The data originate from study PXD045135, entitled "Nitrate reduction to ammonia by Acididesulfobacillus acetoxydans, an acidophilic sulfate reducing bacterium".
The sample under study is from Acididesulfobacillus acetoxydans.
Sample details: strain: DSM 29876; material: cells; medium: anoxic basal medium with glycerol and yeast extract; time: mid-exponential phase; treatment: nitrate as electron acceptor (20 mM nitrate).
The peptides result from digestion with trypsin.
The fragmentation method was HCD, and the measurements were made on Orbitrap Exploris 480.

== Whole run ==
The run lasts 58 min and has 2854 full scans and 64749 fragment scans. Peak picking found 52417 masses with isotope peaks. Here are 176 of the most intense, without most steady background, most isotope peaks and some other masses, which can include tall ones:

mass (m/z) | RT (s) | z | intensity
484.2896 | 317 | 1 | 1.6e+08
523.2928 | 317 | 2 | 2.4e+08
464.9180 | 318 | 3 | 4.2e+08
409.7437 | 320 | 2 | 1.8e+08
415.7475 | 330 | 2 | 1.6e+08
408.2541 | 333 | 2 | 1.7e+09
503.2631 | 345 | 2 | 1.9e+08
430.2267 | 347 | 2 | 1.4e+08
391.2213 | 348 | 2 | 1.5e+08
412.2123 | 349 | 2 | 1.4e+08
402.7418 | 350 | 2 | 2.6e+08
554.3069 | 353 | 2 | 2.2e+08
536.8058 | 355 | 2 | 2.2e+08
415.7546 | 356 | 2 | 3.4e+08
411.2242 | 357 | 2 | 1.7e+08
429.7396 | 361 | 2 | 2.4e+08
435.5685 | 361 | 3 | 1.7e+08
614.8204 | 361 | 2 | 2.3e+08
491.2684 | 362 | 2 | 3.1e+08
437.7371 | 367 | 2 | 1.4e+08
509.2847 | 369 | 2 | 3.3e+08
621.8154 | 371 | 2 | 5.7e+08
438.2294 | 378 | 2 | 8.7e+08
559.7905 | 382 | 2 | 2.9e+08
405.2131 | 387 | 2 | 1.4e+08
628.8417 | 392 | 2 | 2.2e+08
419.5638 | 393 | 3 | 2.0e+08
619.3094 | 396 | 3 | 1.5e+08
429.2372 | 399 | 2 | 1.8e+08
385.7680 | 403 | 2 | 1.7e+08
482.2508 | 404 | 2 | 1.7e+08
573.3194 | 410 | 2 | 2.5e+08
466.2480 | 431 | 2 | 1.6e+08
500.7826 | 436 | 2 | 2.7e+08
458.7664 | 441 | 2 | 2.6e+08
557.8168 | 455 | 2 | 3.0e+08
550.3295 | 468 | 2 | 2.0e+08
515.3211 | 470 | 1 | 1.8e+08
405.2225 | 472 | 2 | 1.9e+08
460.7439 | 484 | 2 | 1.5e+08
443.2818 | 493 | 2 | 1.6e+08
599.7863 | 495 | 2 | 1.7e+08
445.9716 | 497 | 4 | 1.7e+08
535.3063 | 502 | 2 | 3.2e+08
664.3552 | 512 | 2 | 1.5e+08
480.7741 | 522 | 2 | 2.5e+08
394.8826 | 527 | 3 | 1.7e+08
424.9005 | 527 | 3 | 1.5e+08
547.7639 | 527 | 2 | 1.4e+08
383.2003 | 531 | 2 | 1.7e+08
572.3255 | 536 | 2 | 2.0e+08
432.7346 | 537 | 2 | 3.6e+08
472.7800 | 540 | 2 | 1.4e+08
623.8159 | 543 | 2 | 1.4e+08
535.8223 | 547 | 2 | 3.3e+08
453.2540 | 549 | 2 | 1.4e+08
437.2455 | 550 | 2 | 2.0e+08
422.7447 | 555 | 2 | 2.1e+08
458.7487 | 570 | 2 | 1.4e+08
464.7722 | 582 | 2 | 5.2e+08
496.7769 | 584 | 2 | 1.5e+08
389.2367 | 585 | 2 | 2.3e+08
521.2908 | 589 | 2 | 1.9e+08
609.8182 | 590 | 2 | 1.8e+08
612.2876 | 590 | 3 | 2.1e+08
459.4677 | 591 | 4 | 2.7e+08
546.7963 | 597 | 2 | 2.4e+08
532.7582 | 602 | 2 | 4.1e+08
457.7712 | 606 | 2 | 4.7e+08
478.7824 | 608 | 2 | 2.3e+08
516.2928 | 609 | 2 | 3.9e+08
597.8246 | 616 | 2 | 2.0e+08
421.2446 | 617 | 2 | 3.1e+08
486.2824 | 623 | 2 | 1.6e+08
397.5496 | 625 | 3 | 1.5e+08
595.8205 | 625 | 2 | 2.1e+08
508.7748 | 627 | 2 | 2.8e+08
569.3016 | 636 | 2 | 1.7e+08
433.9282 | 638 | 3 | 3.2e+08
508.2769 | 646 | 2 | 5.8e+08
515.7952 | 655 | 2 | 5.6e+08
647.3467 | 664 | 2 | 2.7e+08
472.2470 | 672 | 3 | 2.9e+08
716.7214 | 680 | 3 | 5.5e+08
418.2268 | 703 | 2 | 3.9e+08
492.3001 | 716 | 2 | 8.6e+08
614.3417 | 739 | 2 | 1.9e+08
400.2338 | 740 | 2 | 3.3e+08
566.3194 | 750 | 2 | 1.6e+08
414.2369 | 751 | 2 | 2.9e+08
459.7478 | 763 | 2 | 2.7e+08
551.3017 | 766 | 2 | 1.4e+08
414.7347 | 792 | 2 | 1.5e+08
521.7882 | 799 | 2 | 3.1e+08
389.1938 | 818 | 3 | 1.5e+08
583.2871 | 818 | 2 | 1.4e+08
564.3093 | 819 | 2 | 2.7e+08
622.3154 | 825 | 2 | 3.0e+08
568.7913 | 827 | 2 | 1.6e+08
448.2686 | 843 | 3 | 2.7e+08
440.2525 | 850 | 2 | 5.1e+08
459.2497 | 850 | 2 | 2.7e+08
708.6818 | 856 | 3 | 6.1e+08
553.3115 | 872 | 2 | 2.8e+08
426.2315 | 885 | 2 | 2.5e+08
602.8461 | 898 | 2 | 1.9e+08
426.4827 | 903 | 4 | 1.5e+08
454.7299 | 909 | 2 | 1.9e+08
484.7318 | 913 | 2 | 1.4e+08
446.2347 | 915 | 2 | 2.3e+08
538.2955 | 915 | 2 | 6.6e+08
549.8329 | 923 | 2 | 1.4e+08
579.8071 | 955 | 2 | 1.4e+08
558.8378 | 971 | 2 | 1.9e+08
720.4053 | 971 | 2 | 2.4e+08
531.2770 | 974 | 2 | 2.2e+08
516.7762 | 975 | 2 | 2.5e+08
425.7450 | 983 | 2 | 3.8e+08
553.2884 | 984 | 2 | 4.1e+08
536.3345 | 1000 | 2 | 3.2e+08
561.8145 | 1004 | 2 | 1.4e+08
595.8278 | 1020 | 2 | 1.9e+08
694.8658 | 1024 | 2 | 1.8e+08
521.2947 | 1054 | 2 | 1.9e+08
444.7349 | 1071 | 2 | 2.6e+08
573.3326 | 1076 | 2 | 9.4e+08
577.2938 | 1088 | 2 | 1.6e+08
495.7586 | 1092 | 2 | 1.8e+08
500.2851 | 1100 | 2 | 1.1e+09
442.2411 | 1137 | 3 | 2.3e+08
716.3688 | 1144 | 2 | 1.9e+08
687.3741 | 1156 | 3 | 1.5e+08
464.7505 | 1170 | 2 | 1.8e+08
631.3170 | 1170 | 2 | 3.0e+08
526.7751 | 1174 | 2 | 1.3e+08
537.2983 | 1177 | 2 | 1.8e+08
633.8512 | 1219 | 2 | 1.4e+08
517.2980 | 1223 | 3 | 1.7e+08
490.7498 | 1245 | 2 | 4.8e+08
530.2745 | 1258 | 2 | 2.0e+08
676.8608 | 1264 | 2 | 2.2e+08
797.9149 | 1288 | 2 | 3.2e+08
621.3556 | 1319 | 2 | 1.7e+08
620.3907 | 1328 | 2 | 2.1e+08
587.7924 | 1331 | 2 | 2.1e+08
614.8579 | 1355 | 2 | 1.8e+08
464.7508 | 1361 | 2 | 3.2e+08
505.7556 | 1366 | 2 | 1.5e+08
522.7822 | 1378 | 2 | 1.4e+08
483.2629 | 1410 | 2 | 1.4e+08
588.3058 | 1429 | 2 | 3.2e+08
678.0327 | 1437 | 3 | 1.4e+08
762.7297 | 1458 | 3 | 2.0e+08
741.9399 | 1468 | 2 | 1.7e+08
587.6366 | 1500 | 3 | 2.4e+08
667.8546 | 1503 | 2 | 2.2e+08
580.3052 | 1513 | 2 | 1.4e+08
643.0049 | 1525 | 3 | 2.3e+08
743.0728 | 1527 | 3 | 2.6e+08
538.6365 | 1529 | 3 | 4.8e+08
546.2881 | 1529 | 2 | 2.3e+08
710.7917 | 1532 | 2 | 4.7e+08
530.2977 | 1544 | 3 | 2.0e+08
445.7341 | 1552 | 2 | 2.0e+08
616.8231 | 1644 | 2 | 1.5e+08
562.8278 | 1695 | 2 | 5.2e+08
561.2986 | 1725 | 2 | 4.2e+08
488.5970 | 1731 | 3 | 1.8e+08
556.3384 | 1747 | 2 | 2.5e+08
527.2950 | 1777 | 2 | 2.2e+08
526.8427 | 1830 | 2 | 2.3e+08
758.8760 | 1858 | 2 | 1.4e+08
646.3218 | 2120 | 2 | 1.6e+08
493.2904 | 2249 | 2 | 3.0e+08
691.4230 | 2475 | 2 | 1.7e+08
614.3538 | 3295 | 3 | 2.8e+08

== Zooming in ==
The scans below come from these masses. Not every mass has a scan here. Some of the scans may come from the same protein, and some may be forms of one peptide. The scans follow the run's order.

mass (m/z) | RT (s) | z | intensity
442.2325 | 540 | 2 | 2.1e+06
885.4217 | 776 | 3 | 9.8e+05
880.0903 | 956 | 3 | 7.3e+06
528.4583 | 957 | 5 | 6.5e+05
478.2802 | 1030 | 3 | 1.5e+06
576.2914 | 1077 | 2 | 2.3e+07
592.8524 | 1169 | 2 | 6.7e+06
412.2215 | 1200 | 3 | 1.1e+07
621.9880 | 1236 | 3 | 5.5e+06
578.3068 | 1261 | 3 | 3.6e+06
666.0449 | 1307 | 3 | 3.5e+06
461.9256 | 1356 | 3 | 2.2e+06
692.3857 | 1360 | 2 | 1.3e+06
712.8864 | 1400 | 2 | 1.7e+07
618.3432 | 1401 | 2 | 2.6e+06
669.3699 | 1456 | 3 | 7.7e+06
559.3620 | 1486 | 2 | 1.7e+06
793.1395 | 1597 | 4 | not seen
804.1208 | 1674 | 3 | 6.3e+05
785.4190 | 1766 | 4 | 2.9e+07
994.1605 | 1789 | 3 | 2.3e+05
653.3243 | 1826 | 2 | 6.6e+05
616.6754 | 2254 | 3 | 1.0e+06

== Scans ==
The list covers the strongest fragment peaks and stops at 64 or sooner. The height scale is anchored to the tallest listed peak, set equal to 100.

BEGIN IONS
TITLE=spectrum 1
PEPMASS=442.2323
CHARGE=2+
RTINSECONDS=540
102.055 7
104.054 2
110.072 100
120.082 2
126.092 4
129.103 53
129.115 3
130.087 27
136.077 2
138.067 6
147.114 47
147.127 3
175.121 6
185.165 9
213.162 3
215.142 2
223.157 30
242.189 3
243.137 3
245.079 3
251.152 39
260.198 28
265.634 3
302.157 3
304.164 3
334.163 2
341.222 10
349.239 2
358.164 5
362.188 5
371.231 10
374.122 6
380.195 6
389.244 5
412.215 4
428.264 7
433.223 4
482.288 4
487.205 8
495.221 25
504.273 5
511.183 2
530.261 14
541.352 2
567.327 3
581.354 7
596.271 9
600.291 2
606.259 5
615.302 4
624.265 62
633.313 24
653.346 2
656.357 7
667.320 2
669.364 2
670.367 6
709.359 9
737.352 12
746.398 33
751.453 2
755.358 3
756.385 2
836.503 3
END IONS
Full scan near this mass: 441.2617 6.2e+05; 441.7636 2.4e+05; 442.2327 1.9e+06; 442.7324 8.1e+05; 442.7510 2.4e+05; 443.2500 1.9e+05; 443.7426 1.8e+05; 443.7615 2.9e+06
Ranking: {"HLEDELK": "99%"}
Protein: Stage 0 sporulation protein A homolog (DEACI_2534, A0A8S0WPE4)
Annotated peaks: 102.055 = immonium E, 110.072 = immonium H, 129.103 = y1-H2O, 130.087 = y1-NH3, 147.114 = y1, 215.142 = int LE-CO, 223.157 = a2, 242.189 = y2-H2O, 243.137 = int LE, 245.079 = int ED, 251.152 = b2, 260.198 = y2, 358.164 = int LED, 362.188 = b3-H2O, 371.231 = y3-H2O, 374.122 = int EDE, 380.195 = b3, 389.244 = y3, 433.223 = prec-H2O++, 487.205 = int LEDE, 495.221 = b4, 504.273 = y4, 596.271 = a5, 606.259 = b5-H2O, 615.302 = y5-H2O, 624.265 = b5, 633.313 = y5, 709.359 = a6, 737.352 = b6, 746.398 = y6

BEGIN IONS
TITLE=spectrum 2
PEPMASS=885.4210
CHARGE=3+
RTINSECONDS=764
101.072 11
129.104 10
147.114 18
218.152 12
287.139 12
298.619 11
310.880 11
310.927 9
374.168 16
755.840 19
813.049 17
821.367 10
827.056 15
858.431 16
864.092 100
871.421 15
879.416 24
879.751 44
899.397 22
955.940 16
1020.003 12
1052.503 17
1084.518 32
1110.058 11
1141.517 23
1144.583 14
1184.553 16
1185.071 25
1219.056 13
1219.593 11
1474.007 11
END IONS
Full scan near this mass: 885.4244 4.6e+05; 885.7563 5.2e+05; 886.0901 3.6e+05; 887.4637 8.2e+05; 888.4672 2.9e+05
Ranking: {"TGQSIEKITADTDRDHYM[+15.9949]TAGEAK": "90%"}
Protein: ATP-dependent Clp protease proteolytic subunit (clpP, A0A8S0WKV6)
Annotated peaks: 101.072 = immonium Q, 129.104 = y1-H2O, 147.114 = y1, 218.152 = y2, 287.139 = b3, 374.168 = b4, 755.840 = y13++, 864.092 = prec-CH4SO+++, 879.416 = prec-H2O+++, 879.751 = prec-NH3+++, 899.397 = y16++, 955.940 = y17++, 1020.003 = y18++, 1052.503 = y19-CH4SO++, 1084.518 = y19++, 1144.583 = b11, 1184.553 = y21++, 1219.056 = b22++

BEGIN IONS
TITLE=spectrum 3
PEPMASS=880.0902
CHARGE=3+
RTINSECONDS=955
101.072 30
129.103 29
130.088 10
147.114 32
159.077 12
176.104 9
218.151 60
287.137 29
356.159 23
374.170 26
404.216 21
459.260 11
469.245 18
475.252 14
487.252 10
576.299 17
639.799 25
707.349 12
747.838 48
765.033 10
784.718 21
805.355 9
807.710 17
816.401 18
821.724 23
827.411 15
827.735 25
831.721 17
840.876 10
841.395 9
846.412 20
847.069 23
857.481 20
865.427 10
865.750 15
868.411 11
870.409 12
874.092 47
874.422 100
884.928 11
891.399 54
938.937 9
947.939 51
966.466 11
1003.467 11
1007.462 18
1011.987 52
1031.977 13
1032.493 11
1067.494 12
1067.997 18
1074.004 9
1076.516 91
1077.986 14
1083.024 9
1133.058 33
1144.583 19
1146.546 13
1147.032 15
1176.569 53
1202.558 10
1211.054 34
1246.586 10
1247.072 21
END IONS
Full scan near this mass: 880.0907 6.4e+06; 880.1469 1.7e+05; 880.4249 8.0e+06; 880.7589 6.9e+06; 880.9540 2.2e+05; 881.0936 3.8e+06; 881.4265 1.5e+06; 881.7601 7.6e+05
Relative to scan 2, this peptide measures about 15.99 Da lighter. Recurring here: scan 2's b3, b4, b11, y1 and y2. Moved by the same mass, divided by the ion's charge: that scan's b22++ to 1211.054, y13++ to 747.838, y16++ to 891.399, y17++ to 947.939, y18++ to 1011.987.
Ranking: {"TGQSIEKITADTDRDHYMTAGEAK": "99%"}
Protein: ATP-dependent Clp protease proteolytic subunit (clpP, A0A8S0WKV6)
Annotated peaks: 101.072 = immonium Q, 129.103 = y1-H2O, 130.088 = y1-NH3, 147.114 = y1, 159.077 = b2, 218.151 = y2, 287.137 = b3, 356.159 = b4-H2O, 374.170 = b4, 404.216 = y4, 459.260 = a5, 469.245 = b5-H2O, 475.252 = y5, 487.252 = b5, 576.299 = y6, 639.799 = y11++, 707.349 = y7, 747.838 = y13++, 784.718 = y21+++, 805.355 = y14++, 816.401 = b15++, 840.876 = y15++, 846.412 = y23+++, 857.481 = b8, 870.409 = y8, 874.092 = prec-H2O+++, 874.422 = prec-NH3+++, 884.928 = b16++, 891.399 = y16++, 938.937 = y17-H2O++, 947.939 = y17++, 966.466 = b17++, 1003.467 = y18-NH3++, 1007.462 = y9, 1011.987 = y18++, 1031.977 = b18++, 1067.494 = y19-H2O++, 1067.997 = y19-NH3++, 1074.004 = b19-NH3++, 1076.516 = y19++, 1133.058 = y20++, 1144.583 = b11, 1146.546 = b21++, 1176.569 = y21++, 1202.558 = b22-NH3++, 1211.054 = b22++, 1246.586 = b23++

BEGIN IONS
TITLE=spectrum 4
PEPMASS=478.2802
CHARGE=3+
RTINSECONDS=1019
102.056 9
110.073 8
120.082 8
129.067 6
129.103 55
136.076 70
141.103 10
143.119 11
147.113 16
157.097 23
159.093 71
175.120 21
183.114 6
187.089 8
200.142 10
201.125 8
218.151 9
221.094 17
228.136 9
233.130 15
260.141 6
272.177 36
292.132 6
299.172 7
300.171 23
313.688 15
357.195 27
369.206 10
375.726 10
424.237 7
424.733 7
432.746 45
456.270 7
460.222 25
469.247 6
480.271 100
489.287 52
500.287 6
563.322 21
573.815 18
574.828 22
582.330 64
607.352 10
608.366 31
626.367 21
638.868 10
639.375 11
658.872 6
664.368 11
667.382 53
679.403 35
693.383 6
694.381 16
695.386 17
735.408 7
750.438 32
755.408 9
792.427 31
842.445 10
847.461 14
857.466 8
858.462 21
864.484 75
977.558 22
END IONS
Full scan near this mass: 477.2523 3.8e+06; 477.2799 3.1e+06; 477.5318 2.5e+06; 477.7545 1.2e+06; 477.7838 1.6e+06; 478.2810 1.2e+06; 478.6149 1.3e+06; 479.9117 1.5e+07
Ranking: {"VGLWINAAKPHAR": "99%"}
Protein: NAD kinase (nadK, A0A8S0X609)
Annotated peaks: 110.073 = immonium H, 129.103 = a2, 157.097 = b2, 159.093 = immonium W, 175.120 = y1, 200.142 = int AK, 228.136 = int IN, 272.177 = int LW-CO, 299.172 = int INA, 300.171 = int LW, 357.195 = int GLW, 375.726 = y7++, 424.237 = y8-NH3++, 432.746 = y8++, 480.271 = y4, 489.287 = y9++, 573.815 = y10-NH3++, 582.330 = y10++, 608.366 = y5, 638.868 = y11++, 639.375 = y11++ isotope, 658.872 = y12-NH3++, 667.382 = y12++, 679.403 = y6, 750.438 = y7, 847.461 = y8-NH3, 864.484 = y8, 977.558 = y9

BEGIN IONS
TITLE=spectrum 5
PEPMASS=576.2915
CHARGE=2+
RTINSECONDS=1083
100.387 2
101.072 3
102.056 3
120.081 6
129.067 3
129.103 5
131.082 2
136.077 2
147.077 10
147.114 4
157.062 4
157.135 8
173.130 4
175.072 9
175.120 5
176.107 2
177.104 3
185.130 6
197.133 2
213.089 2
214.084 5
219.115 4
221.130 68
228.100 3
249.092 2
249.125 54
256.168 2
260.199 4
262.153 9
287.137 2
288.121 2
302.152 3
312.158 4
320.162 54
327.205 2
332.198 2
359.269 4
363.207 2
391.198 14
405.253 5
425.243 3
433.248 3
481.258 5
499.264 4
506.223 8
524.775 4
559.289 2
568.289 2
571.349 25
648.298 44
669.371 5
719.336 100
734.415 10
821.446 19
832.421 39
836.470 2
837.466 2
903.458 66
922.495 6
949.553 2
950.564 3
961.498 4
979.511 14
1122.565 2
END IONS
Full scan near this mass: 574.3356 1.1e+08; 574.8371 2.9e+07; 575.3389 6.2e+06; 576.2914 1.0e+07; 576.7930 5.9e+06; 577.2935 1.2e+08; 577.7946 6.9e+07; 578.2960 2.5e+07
Ranking: {"TFAIAAADESR": "99%"}
Protein: Electron transfer flavoprotein subunit alpha (DEACI_0460, A0A8S0WVS4)
Annotated peaks: 102.056 = immonium E, 120.081 = immonium F, 157.135 = int AI-CO, 175.120 = y1, 185.130 = int AI, 219.115 = int FA, 221.130 = a2, 249.125 = b2, 256.168 = int AIA, 262.153 = y2, 302.152 = b3-H2O, 320.162 = b3, 327.205 = int AIAA, 332.198 = int FAI, 391.198 = y3, 405.253 = a4, 433.248 = b4, 506.223 = y4, 648.298 = y6, 719.336 = y7, 832.421 = y8, 903.458 = y9

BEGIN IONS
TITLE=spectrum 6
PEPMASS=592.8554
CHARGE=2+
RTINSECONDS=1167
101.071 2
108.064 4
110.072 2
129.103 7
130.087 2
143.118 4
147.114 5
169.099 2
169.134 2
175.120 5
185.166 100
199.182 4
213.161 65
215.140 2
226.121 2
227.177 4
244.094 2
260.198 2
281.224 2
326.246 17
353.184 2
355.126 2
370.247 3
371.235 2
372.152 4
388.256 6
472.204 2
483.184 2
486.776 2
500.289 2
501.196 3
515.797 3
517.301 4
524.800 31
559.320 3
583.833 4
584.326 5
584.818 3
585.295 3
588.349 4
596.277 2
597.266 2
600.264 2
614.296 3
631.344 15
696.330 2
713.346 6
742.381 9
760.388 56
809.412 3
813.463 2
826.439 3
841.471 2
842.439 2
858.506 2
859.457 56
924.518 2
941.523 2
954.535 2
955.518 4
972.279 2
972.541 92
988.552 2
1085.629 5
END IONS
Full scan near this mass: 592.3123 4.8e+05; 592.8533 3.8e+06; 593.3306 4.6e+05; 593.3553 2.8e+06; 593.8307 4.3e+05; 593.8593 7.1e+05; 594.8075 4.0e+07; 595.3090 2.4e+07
Ranking: {"VILVENEQLK": "99%"}
Protein: Electron transfer flavoprotein subunit alpha (DEACI_0460, A0A8S0WVS4)
Annotated peaks: 101.071 = immonium Q, 129.103 = y1-H2O, 130.087 = y1-NH3, 147.114 = y1, 185.166 = a2, 199.182 = int IL-CO, 213.161 = b2, 227.177 = int IL, 244.094 = int EN, 260.198 = y2, 326.246 = b3, 370.247 = y3-H2O, 371.235 = y3-NH3, 372.152 = int NEQ, 388.256 = y3, 472.204 = int VENE, 486.776 = y8++, 501.196 = int ENEQ, 517.301 = y4, 631.344 = y5, 742.381 = y6-H2O, 760.388 = y6, 859.457 = y7, 954.535 = y8-H2O, 955.518 = y8-NH3, 972.541 = y8, 1085.629 = y9

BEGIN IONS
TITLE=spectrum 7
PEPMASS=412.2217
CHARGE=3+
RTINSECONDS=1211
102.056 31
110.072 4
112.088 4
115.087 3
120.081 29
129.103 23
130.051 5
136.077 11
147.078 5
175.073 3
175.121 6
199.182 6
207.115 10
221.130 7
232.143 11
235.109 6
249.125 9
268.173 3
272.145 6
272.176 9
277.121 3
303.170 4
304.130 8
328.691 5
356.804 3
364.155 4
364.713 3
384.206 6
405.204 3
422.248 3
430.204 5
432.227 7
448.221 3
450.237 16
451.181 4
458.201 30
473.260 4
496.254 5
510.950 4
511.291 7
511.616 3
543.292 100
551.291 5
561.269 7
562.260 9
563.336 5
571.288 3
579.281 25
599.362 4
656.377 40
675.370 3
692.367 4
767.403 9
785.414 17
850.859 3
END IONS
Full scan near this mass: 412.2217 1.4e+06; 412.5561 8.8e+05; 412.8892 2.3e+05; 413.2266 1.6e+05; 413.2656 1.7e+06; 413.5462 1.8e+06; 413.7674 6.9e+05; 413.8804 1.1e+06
Ranking: {"KSSFELLS[-18.0106]EGR": "50%", "KSSFELLSE[-18.0106]GR": "40%"}
Protein: Electron transfer flavoprotein subunit alpha (DEACI_0460, A0A8S0WVS4)
Annotated peaks (first sequence): 102.056 = immonium E, 112.088 = immonium R-NH3, 120.081 = immonium F, 147.078 = int SS-CO, 175.073 = int SS, 175.121 = y1, 207.115 = int SF-CO, 232.143 = y2, 235.109 = int SF, 249.125 = int FE-CO, 272.145 = y5++, 277.121 = int FE, 303.170 = b3, 328.691 = y6++, 364.155 = int SFE, 384.206 = y7-H2O++, 430.204 = y4, 432.227 = b4-H2O, 450.237 = b4, 543.292 = y5, 561.269 = b5-H2O, 562.260 = b5-NH3, 579.281 = b5, 656.377 = y6, 692.367 = b6, 767.403 = y7-H2O, 785.414 = y7

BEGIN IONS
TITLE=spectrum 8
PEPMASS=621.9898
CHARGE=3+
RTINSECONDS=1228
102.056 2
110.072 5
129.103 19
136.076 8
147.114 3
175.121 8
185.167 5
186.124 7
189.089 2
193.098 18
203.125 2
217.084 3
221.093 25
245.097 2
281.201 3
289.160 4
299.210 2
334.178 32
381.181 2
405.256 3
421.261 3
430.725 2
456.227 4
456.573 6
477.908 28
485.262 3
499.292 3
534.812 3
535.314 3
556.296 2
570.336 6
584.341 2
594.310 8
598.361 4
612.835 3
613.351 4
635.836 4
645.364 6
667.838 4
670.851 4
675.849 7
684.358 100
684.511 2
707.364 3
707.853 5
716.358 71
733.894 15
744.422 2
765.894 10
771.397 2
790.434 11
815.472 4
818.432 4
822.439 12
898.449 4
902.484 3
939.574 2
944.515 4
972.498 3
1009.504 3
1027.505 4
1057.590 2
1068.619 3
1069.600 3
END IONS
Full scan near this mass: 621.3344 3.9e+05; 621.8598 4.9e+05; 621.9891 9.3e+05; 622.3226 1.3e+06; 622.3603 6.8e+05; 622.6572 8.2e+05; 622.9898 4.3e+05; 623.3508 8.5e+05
Ranking: {"GYLVPM[+15.9949]VVEQTNRGER": "90%"}
Protein: ATP-dependent Clp protease proteolytic subunit (clpP, A0A8S0WKV6)
Annotated peaks: 102.056 = immonium E, 136.076 = immonium Y, 175.121 = y1, 193.098 = a2, 221.093 = b2, 334.178 = b3, 430.725 = y7++, 594.310 = y10++, 635.836 = y11-CH4SO++, 667.838 = y11++, 684.358 = y12-CH4SO++, 707.364 = y12-H2O++, 707.853 = y12-NH3++, 716.358 = y12++, 733.894 = y13-CH4SO++, 765.894 = y13++, 790.434 = y14-CH4SO++, 822.439 = y14++
Likely co-fragmented peptide: GKIEAVGGKVEVG, charge 2, m/z 621.86; its peaks: 186.124 = b2, 299.210 = b3, 499.292 = b5, 598.361 = b6, 645.364 = y7, 815.472 = y9, 939.574 = b10, 944.515 = y10, 1057.590 = y11, 1068.619 = b11

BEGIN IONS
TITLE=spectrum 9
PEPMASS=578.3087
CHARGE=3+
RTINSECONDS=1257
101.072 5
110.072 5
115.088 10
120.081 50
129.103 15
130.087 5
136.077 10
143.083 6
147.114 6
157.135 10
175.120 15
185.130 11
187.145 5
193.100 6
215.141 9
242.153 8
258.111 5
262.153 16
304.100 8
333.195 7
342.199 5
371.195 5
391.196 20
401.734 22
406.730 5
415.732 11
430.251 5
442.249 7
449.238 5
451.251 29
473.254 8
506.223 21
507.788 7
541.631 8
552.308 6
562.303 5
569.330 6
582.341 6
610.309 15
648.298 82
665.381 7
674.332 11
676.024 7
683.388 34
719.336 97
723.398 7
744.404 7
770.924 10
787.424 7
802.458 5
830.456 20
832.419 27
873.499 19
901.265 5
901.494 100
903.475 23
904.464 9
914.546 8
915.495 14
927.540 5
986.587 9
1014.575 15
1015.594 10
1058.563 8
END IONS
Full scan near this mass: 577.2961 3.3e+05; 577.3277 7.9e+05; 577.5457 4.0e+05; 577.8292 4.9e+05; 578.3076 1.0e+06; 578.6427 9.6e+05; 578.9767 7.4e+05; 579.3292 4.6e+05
Compared with scan 5, this peptide measures about 581.34 Da heavier. Shared peaks include scan 5's y1, y2, y3, y4, y6, y7 and y8. Shifted by that mass: that scan's b2 to 830.456 (b7 here), b3 to 901.494 (b8 here), b4 to 1014.575 (b9 here).
Ranking: {"TIRPNTFAIAAADESR": "99%"}
Protein: Electron transfer flavoprotein subunit alpha (DEACI_0460, A0A8S0WVS4)
Annotated peaks: 115.088 = int AA-CO, 120.081 = immonium F, 143.083 = int AA, 157.135 = int AI-CO, 175.120 = y1, 185.130 = int AI, 187.145 = a2, 215.141 = b2, 258.111 = int AAD, 262.153 = y2, 333.195 = b6-H2O++, 342.199 = b6++, 391.196 = y3, 406.730 = b7-H2O++, 415.732 = b7++, 442.249 = b8-H2O++, 451.251 = b8++, 506.223 = y4, 507.788 = b9++, 582.341 = b5, 648.298 = y6, 665.381 = b6-H2O, 683.388 = b6, 719.336 = y7, 802.458 = a7, 830.456 = b7, 832.419 = y8, 873.499 = a8, 901.494 = b8, 986.587 = a9, 1014.575 = b9

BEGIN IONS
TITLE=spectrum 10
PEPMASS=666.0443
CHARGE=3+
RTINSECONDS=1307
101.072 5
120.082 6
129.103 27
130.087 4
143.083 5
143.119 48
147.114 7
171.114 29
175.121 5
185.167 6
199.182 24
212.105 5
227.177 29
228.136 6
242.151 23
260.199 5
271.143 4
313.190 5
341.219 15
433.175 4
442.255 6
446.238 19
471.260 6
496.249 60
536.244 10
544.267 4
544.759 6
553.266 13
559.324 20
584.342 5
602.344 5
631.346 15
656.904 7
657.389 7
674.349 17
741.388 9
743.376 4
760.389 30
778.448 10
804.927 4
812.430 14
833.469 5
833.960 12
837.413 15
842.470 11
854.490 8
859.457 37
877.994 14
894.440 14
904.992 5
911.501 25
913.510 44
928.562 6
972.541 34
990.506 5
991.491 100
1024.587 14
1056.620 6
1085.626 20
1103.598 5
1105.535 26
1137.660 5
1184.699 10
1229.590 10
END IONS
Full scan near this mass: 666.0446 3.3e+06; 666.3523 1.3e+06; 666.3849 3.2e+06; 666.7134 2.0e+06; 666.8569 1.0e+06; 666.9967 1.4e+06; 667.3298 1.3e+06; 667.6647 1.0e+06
Relative to scan 6, the neutral mass is about 811.41 Da heavier. The peaks in common include scan 6's y1, y2, y5, y6, y7, y8 and y9. Shifted by that mass: that scan's b2 to 1024.587 (b11 here), b3 to 1137.660 (b12 here).
Ranking: {"AVAAQGADKVILVENEQLK": "99%"}
Protein: Electron transfer flavoprotein subunit alpha (DEACI_0460, A0A8S0WVS4)
Annotated peaks: 101.072 = immonium Q, 129.103 = y1-H2O, 130.087 = y1-NH3, 143.083 = int AA, 143.119 = a2, 147.114 = y1, 171.114 = b2, 242.151 = b3, 260.199 = y2, 271.143 = int AAQ, 313.190 = b4, 584.342 = y10-NH3++, 631.346 = y5, 656.904 = y11++, 760.389 = y6, 778.448 = y14++, 812.430 = b9, 833.469 = y15-H2O++, 833.960 = y15-NH3++, 842.470 = y15++, 859.457 = y7, 877.994 = y16++, 904.992 = y17-NH3++, 911.501 = b10, 913.510 = y17++, 972.541 = y8, 1024.587 = b11, 1085.626 = y9, 1137.660 = b12, 1184.699 = y10
Likely co-fragmented peptide: ILNPGYDLPSSR, charge 2, m/z 666.35; its peaks: 175.121 = y1, 227.177 = b2, 341.219 = b3, 446.238 = y4, 559.324 = y5, 674.349 = y6, 837.413 = y7, 894.440 = y8, 991.491 = y9, 1105.535 = y10

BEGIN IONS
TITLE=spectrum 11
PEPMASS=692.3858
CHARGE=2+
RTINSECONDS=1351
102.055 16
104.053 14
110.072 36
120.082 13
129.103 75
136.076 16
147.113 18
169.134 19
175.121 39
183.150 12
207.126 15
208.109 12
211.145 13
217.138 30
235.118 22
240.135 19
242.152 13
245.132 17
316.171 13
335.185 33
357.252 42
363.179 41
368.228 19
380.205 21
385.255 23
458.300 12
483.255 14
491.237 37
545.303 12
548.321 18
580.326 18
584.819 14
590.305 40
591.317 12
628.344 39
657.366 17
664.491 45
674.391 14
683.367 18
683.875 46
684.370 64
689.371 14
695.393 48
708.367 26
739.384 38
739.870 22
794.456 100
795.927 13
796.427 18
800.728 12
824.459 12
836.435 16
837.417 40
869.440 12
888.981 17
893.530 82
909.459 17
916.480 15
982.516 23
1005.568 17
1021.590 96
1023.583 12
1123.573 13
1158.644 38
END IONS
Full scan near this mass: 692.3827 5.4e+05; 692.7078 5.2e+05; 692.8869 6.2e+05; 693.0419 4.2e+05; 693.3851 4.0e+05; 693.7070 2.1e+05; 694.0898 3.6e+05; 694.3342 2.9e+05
Ranking: {"AGPHQVVFYPLR": "99%"}
Protein: Stage 0 sporulation protein A homolog (DEACI_2534, A0A8S0WPE4)
Annotated peaks: 110.072 = immonium H, 120.082 = immonium F, 136.076 = immonium Y, 175.121 = y1, 183.150 = int PL-CO, 207.126 = int PH-CO, 208.109 = b3-H2O, 211.145 = int PL, 235.118 = int PH, 335.185 = a4, 363.179 = b4, 368.228 = y3-NH3, 385.255 = y3, 491.237 = b5, 548.321 = y4, 590.305 = b6, 628.344 = y10++, 683.367 = prec-H2O++, 683.875 = prec-NH3++, 689.371 = b7, 695.393 = y5, 794.456 = y6, 836.435 = b8, 893.530 = y7, 1021.590 = y8, 1158.644 = y9

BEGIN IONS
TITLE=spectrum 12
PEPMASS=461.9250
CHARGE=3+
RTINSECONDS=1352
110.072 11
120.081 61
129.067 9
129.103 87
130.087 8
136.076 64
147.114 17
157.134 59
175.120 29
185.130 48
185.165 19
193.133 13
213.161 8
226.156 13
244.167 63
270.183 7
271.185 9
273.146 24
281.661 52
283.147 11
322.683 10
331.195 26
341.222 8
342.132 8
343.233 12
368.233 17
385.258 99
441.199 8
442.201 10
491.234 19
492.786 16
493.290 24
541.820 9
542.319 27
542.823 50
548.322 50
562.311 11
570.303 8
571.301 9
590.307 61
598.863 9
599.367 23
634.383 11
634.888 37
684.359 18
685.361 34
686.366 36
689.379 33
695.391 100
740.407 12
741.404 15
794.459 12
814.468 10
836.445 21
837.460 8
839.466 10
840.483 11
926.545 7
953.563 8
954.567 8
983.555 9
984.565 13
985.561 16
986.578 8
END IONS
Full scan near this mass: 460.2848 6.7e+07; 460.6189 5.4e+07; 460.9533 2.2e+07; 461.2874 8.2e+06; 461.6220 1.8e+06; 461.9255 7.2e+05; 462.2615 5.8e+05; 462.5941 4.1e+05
The same neutral mass as scan 11, in a different charge state and at about the same time. Recurring here: scan 11's b6, b7, b8, y1, y3, y4, y5 and y6.
Ranking: {"AGPHQVVFYPLR": "99%"}
Protein: Stage 0 sporulation protein A homolog (DEACI_2534, A0A8S0WPE4)
Annotated peaks: 110.072 = immonium H, 120.081 = immonium F, 129.067 = b2, 136.076 = immonium Y, 175.120 = y1, 193.133 = y3++, 368.233 = y3-NH3, 385.258 = y3, 491.234 = b5, 548.322 = y4, 562.311 = a6, 590.307 = b6, 689.379 = b7, 695.391 = y5, 794.459 = y6, 836.445 = b8

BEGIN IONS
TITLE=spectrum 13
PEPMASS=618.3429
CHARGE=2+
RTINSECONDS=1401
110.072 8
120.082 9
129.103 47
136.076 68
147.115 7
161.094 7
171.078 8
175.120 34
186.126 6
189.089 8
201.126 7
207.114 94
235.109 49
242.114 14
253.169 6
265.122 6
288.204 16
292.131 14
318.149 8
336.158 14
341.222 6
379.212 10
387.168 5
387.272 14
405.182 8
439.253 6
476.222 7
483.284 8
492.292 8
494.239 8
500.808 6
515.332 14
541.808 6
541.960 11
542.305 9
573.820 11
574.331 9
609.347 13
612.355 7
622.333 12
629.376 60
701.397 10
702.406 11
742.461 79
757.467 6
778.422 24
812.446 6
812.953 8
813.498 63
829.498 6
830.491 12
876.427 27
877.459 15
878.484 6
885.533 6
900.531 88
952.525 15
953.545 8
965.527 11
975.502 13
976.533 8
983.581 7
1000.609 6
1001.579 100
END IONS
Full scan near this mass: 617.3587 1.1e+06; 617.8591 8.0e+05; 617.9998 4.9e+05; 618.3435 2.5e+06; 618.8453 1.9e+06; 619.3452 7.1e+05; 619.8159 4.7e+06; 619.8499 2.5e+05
Ranking: {"AYTSALNQVIR": "99%"}
Protein: Electron transfer flavoprotein subunit alpha (DEACI_0460, A0A8S0WVS4)
Annotated peaks: 136.076 = immonium Y, 161.094 = int TS-CO, 171.078 = int TS-H2O, 175.120 = y1, 189.089 = int TS, 207.114 = a2, 235.109 = b2, 265.122 = int YT, 288.204 = y2, 318.149 = b3-H2O, 336.158 = b3, 341.222 = int QVI, 387.272 = y3, 405.182 = b4-H2O, 492.292 = y9-H2O++, 515.332 = y4, 573.820 = y10-H2O++, 612.355 = y5-NH3, 629.376 = y5, 742.461 = y6, 813.498 = y7, 900.531 = y8, 1001.579 = y9

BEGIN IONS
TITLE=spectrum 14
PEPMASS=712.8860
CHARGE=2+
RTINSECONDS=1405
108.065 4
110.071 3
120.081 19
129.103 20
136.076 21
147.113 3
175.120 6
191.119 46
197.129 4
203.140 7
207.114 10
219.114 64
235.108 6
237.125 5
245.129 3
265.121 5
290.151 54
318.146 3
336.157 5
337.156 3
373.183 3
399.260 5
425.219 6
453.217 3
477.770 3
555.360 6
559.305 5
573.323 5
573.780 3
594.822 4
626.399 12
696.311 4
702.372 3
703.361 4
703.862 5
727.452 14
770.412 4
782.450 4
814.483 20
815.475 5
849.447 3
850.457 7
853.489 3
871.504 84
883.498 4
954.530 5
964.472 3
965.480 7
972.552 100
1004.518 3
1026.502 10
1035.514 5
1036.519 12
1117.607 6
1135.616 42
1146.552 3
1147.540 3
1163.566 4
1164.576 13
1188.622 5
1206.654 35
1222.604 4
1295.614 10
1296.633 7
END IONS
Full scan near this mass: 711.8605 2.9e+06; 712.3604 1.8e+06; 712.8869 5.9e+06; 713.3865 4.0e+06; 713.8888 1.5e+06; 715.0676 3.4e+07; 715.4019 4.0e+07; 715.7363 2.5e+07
Ranking: {"AFAYTGSTARPVLA": "99%"}
Protein: Electron transfer flavoprotein subunit alpha (DEACI_0460, A0A8S0WVS4)
Annotated peaks: 120.081 = immonium F, 136.076 = immonium Y, 191.119 = a2, 197.129 = int PV, 203.140 = y2, 207.114 = int AY-CO, 219.114 = b2, 235.108 = int AY, 237.125 = int YT-CO, 265.121 = int YT, 290.151 = b3, 318.146 = int AYT-H2O, 336.157 = int AYT, 399.260 = y4, 425.219 = a4, 453.217 = b4, 477.770 = y10-H2O++, 555.360 = y5, 559.305 = y11-H2O++, 594.822 = y12-H2O++, 626.399 = y6, 727.452 = y7, 814.483 = y8, 853.489 = y9-H2O, 871.504 = y9, 954.530 = y10-H2O, 972.552 = y10, 1026.502 = b10, 1117.607 = y11-H2O, 1135.616 = y11, 1206.654 = y12

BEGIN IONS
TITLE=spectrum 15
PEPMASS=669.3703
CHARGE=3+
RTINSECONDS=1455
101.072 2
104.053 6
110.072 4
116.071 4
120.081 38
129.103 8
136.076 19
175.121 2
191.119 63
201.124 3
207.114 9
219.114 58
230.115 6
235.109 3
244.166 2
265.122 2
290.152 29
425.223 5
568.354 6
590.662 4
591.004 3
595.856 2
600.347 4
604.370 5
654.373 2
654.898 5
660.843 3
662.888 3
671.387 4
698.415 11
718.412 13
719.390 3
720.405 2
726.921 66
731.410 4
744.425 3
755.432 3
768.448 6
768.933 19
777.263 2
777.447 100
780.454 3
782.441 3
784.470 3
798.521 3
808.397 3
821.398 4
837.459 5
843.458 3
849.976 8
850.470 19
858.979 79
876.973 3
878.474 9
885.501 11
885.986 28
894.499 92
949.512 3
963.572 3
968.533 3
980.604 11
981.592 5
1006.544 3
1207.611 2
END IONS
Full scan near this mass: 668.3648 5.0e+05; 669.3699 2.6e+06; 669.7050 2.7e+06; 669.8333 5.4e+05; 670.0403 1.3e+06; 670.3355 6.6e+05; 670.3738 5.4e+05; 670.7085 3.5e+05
Against scan 14, the neutral mass is about 581.33 Da heavier. Shared peaks include that scan's b2 and b3. Moved by the same mass: that scan's y2 to 784.470 (y7 here), y4 to 980.604 (y9 here).
Ranking: {"AFAYTGSTARPVLATIRPN": "99%"}
Protein: Electron transfer flavoprotein subunit alpha (DEACI_0460, A0A8S0WVS4)
Annotated peaks: 120.081 = immonium F, 136.076 = immonium Y, 191.119 = a2, 207.114 = int AY-CO, 219.114 = b2, 230.115 = y2, 235.109 = int AY, 265.122 = int YT, 290.152 = b3, 595.856 = y11-NH3++, 600.347 = y5, 604.370 = y11++, 654.898 = y12++, 671.387 = y6, 698.415 = y13++, 718.412 = y14-NH3++, 726.921 = y14++, 768.448 = y15-H2O++, 768.933 = y15-NH3++, 777.447 = y15++, 784.470 = y7, 849.976 = y16-H2O++, 850.470 = y16-NH3++, 858.979 = y16++, 885.986 = y17-NH3++, 894.499 = y17++, 963.572 = y9-NH3, 980.604 = y9

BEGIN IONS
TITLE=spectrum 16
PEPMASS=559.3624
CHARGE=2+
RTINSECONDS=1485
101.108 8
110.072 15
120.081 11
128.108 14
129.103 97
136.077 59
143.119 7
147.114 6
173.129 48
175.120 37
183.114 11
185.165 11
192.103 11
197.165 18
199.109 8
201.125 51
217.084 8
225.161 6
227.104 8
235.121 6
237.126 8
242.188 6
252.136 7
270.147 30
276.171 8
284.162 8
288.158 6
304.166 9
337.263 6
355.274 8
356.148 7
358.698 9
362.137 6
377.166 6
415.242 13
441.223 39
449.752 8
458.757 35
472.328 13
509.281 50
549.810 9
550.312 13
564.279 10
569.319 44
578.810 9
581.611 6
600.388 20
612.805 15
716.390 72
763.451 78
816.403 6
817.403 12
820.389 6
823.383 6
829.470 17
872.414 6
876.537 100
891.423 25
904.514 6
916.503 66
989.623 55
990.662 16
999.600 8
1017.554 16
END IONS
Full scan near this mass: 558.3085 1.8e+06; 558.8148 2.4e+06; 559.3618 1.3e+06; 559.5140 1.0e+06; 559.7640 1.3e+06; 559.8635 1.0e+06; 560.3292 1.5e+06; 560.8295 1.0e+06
Ranking: {"KLIYQALLR": "99%"}
Protein: Stage 0 sporulation protein A homolog (DEACI_2534, A0A8S0WPE4)
Annotated peaks: 101.108 = a1, 136.077 = immonium Y, 175.120 = y1, 225.161 = b2-NH3, 242.188 = b2, 337.263 = b3-H2O, 355.274 = b3, 472.328 = y4, 600.388 = y5, 763.451 = y6, 876.537 = y7, 989.623 = y8

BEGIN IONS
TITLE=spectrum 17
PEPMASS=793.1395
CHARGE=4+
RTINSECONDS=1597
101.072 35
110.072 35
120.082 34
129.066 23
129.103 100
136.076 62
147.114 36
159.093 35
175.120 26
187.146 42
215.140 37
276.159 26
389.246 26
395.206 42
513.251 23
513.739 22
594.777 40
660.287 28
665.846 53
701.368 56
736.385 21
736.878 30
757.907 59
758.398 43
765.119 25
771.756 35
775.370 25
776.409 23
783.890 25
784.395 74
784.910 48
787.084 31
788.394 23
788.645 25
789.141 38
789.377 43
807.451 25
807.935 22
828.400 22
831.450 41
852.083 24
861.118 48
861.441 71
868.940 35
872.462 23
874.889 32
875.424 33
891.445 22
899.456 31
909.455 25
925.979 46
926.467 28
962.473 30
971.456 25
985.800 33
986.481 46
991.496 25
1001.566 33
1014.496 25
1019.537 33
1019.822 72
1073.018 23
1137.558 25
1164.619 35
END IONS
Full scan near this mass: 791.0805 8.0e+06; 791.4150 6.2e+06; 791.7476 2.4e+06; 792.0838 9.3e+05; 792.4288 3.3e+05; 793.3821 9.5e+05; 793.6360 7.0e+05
Ranking: {"ITADTDRDHYMTAGEAKEYGLVDEVIEK": "90%"}
Protein: ATP-dependent Clp protease proteolytic subunit (clpP, A0A8S0WKV6)
Annotated peaks: 110.072 = immonium H, 129.103 = y1-H2O, 136.076 = immonium Y, 147.114 = y1, 187.146 = a2, 215.140 = b2, 276.159 = y2, 389.246 = y3, 594.777 = b10++, 660.287 = b11++, 788.645 = prec-H2O++++, 831.450 = y7, 874.889 = b16++, 925.979 = y17++, 985.800 = y26+++, 991.496 = y18++, 1001.566 = y9, 1073.018 = y19++, 1164.619 = y10

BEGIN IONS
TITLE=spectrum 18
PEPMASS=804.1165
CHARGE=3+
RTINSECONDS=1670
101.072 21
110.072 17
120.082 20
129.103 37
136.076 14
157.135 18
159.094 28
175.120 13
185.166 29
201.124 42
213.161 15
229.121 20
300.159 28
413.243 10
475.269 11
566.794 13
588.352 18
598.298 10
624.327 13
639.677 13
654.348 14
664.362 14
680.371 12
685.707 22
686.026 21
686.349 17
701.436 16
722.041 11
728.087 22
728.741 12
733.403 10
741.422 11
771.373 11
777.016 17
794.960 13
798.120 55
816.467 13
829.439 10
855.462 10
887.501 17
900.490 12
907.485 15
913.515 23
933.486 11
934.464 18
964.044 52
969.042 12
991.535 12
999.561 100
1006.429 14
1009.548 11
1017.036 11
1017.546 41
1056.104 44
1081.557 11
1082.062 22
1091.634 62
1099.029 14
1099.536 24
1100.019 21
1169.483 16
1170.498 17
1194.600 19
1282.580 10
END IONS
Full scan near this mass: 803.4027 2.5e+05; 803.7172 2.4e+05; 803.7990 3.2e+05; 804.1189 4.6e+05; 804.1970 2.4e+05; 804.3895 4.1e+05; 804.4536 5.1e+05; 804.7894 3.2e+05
Ranking: {"EVALATSKRPELVEADIIVSGGR": "99%"}
Protein: Electron transfer flavoprotein subunit alpha (DEACI_0460, A0A8S0WVS4)
Annotated peaks: 175.120 = y1, 185.166 = int LV-CO, 201.124 = a2, 213.161 = int LV, 229.121 = b2, 300.159 = b3, 413.243 = b4, 475.269 = y5, 588.352 = y6, 654.348 = b7-H2O, 701.436 = y7, 728.087 = y21+++, 798.120 = prec-H2O+++, 816.467 = y8, 855.462 = b16++, 887.501 = y9, 913.515 = y17++, 964.044 = y18++, 999.561 = y19++, 1056.104 = y20++, 1091.634 = y21++

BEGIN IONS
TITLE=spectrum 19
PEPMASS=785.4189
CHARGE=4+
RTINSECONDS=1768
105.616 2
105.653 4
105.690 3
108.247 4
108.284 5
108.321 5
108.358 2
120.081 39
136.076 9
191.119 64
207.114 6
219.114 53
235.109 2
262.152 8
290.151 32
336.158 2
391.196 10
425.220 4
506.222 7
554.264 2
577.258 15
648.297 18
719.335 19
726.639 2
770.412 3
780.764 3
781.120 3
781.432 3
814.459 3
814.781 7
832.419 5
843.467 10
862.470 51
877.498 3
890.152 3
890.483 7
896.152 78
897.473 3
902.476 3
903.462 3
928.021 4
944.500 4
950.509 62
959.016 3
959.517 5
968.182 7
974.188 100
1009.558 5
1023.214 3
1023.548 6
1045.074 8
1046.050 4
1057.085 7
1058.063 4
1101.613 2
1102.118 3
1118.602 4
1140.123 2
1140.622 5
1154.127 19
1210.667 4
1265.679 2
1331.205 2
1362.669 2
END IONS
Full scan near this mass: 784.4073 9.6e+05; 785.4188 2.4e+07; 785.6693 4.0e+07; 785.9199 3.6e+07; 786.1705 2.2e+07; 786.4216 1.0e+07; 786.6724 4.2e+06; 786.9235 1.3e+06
Against scan 15, the neutral mass is about 1132.56 Da heavier. Shared peaks include that scan's b2 and b3. Shifted by that mass: that scan's y2 to 1362.669 (y13 here).
Ranking: {"AFAYTGSTARPVLATIRPNTFAIAAADESR": "99%"}
Protein: Electron transfer flavoprotein subunit alpha (DEACI_0460, A0A8S0WVS4)
Annotated peaks: 120.081 = immonium F, 136.076 = immonium Y, 191.119 = a2, 207.114 = int AY-CO, 219.114 = b2, 235.109 = int AY, 262.152 = y2, 290.151 = b3, 336.158 = int AYT, 391.196 = y3, 506.222 = y4, 554.264 = b5, 577.258 = y5, 648.297 = y6, 719.335 = y7, 780.764 = y22+++, 814.459 = y23+++, 832.419 = y8, 843.467 = y24+++, 862.470 = y25+++, 896.152 = y26+++, 902.476 = y17++, 903.462 = y9, 950.509 = y27+++, 959.016 = y18++, 959.517 = y18++ isotope, 974.188 = y28+++, 1023.214 = y29+++, 1023.548 = y29+++ isotope, 1045.074 = b20++, 1057.085 = y20++, 1118.602 = b21++, 1154.127 = b22++, 1210.667 = b23++, 1362.669 = y13

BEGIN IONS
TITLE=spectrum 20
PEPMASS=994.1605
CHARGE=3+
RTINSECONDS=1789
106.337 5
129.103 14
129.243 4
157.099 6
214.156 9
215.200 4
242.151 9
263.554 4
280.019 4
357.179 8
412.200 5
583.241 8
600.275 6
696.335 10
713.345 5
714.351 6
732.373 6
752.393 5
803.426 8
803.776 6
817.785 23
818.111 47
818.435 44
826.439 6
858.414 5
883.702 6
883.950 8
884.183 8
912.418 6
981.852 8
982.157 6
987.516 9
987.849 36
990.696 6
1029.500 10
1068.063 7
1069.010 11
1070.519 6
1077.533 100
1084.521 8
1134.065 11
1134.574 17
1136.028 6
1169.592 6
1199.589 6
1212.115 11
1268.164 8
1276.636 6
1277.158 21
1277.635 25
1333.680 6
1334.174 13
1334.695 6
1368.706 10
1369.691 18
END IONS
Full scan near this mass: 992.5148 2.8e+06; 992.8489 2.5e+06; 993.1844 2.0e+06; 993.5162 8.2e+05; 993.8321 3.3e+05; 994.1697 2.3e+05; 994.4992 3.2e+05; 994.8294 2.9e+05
Ranking: no confident match

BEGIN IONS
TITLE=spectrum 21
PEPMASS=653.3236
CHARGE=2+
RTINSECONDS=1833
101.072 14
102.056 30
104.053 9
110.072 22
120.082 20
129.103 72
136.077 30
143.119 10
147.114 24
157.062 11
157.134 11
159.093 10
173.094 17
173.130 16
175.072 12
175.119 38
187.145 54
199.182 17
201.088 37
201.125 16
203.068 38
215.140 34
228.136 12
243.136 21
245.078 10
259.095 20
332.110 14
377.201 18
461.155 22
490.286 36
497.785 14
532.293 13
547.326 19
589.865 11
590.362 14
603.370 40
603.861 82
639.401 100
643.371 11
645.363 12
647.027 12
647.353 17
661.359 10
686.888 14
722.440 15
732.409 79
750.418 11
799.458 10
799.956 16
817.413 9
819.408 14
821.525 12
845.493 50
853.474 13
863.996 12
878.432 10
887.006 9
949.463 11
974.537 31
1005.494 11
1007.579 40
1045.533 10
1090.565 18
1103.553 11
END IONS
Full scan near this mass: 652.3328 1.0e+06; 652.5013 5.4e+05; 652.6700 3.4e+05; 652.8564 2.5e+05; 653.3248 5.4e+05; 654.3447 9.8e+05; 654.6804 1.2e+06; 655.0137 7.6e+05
Ranking: {"SDEEIEILMAR": "99%"}
Protein: NAD kinase (nadK, A0A8S0X609)
Annotated peaks: 102.056 = immonium E, 104.053 = immonium M, 175.072 = a2, 175.119 = y1, 203.068 = b2, 332.110 = b3, 377.201 = y3, 461.155 = b4, 490.286 = y4, 603.370 = y5, 732.409 = y6, 845.493 = y7, 974.537 = y8

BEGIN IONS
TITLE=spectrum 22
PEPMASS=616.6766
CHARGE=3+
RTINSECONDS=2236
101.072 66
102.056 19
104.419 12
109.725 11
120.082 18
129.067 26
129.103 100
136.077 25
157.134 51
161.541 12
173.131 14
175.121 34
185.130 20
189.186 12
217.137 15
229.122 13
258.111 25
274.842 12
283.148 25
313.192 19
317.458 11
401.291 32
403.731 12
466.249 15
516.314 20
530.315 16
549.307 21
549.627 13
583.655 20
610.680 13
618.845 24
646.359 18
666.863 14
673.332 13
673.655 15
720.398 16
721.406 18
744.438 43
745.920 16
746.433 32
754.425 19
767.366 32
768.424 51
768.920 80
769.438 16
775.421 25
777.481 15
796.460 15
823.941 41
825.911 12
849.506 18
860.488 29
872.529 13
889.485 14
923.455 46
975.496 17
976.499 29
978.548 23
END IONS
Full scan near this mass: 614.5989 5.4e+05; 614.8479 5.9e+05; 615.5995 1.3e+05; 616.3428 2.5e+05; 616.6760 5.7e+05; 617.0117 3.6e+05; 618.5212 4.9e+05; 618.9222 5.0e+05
Ranking: {"ALQPFAEIEKAAIFGSR": "99%"}
Protein: DNA polymerase beta domain protein region (DEACI_0425, A0A8S0XAH2)
Annotated peaks: 101.072 = immonium Q, 102.056 = immonium E, 120.082 = immonium F, 157.134 = a2, 175.121 = y1, 185.130 = b2, 313.192 = b3, 466.249 = y4, 610.680 = prec-H2O+++, 646.359 = y12++, 721.406 = y7, 768.424 = y14++, 768.920 = y14++ isotope, 823.941 = y15-NH3++, 849.506 = y8, 978.548 = y9

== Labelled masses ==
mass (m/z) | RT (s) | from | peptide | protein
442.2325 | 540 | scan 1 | HLEDELK | Stage 0 sporulation protein A homolog (A0A8S0WPE4)
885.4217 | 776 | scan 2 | TGQSIEKITADTDRDHYM[+15.9949]TAGEAK | clpP
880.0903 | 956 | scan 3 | TGQSIEKITADTDRDHYMTAGEAK | clpP
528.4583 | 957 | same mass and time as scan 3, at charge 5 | TGQSIEKITADTDRDHYMTAGEAK | clpP
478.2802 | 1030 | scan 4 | VGLWINAAKPHAR | nadK
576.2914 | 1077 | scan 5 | TFAIAAADESR | Electron transfer flavoprotein subunit alpha (A0A8S0WVS4)
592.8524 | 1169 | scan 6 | VILVENEQLK | Electron transfer flavoprotein subunit alpha (A0A8S0WVS4)
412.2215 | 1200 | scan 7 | KSSFELLS[-18.0106]EGR (site uncertain) | Electron transfer flavoprotein subunit alpha (A0A8S0WVS4)
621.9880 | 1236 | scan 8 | GYLVPM[+15.9949]VVEQTNRGER | clpP
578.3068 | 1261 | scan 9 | TIRPNTFAIAAADESR | Electron transfer flavoprotein subunit alpha (A0A8S0WVS4)
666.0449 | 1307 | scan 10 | AVAAQGADKVILVENEQLK | Electron transfer flavoprotein subunit alpha (A0A8S0WVS4)
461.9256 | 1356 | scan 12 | AGPHQVVFYPLR | Stage 0 sporulation protein A homolog (A0A8S0WPE4)
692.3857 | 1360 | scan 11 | AGPHQVVFYPLR | Stage 0 sporulation protein A homolog (A0A8S0WPE4)
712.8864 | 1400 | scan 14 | AFAYTGSTARPVLA | Electron transfer flavoprotein subunit alpha (A0A8S0WVS4)
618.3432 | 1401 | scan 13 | AYTSALNQVIR | Electron transfer flavoprotein subunit alpha (A0A8S0WVS4)
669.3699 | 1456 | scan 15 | AFAYTGSTARPVLATIRPN | Electron transfer flavoprotein subunit alpha (A0A8S0WVS4)
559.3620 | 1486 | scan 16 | KLIYQALLR | Stage 0 sporulation protein A homolog (A0A8S0WPE4)
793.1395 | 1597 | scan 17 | ITADTDRDHYMTAGEAKEYGLVDEVIEK | clpP
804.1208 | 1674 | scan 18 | EVALATSKRPELVEADIIVSGGR | Electron transfer flavoprotein subunit alpha (A0A8S0WVS4)
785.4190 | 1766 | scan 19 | AFAYTGSTARPVLATIRPNTFAIAAADESR | Electron transfer flavoprotein subunit alpha (A0A8S0WVS4)
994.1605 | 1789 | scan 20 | no label | -
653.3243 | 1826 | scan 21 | SDEEIEILMAR | nadK
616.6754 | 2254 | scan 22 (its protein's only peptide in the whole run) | ALQPFAEIEKAAIFGSR | DNA polymerase beta domain protein region (A0A8S0XAH2) (rests on one peptide)

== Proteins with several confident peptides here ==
- Scans 1, 11, 12 and 16: 3 peptides of Stage 0 sporulation protein A homolog (DEACI_2534, A0A8S0WPE4). These scans cover residues 94-105, 132-138 and 141-149 of its 192 residues.
- Scans 2, 3, 8 and 17: 3 peptides of ATP-dependent Clp protease proteolytic subunit (clpP, A0A8S0WKV6). These scans cover residues 2-17 and 162-196 of its 206 residues.
- Scans 4 and 21: 2 peptides of NAD kinase (nadK, A0A8S0X609). These scans cover residues 28-40 and 229-239 of its 294 residues.
- Scans 5, 6, 7, 9, 10, 13, 14, 15, 18 and 19: 10 peptides of Electron transfer flavoprotein subunit alpha (DEACI_0460, A0A8S0WVS4). These scans cover residues 18-28, 53-71, 77-87, 143-172 and 194-216 of its 329 residues.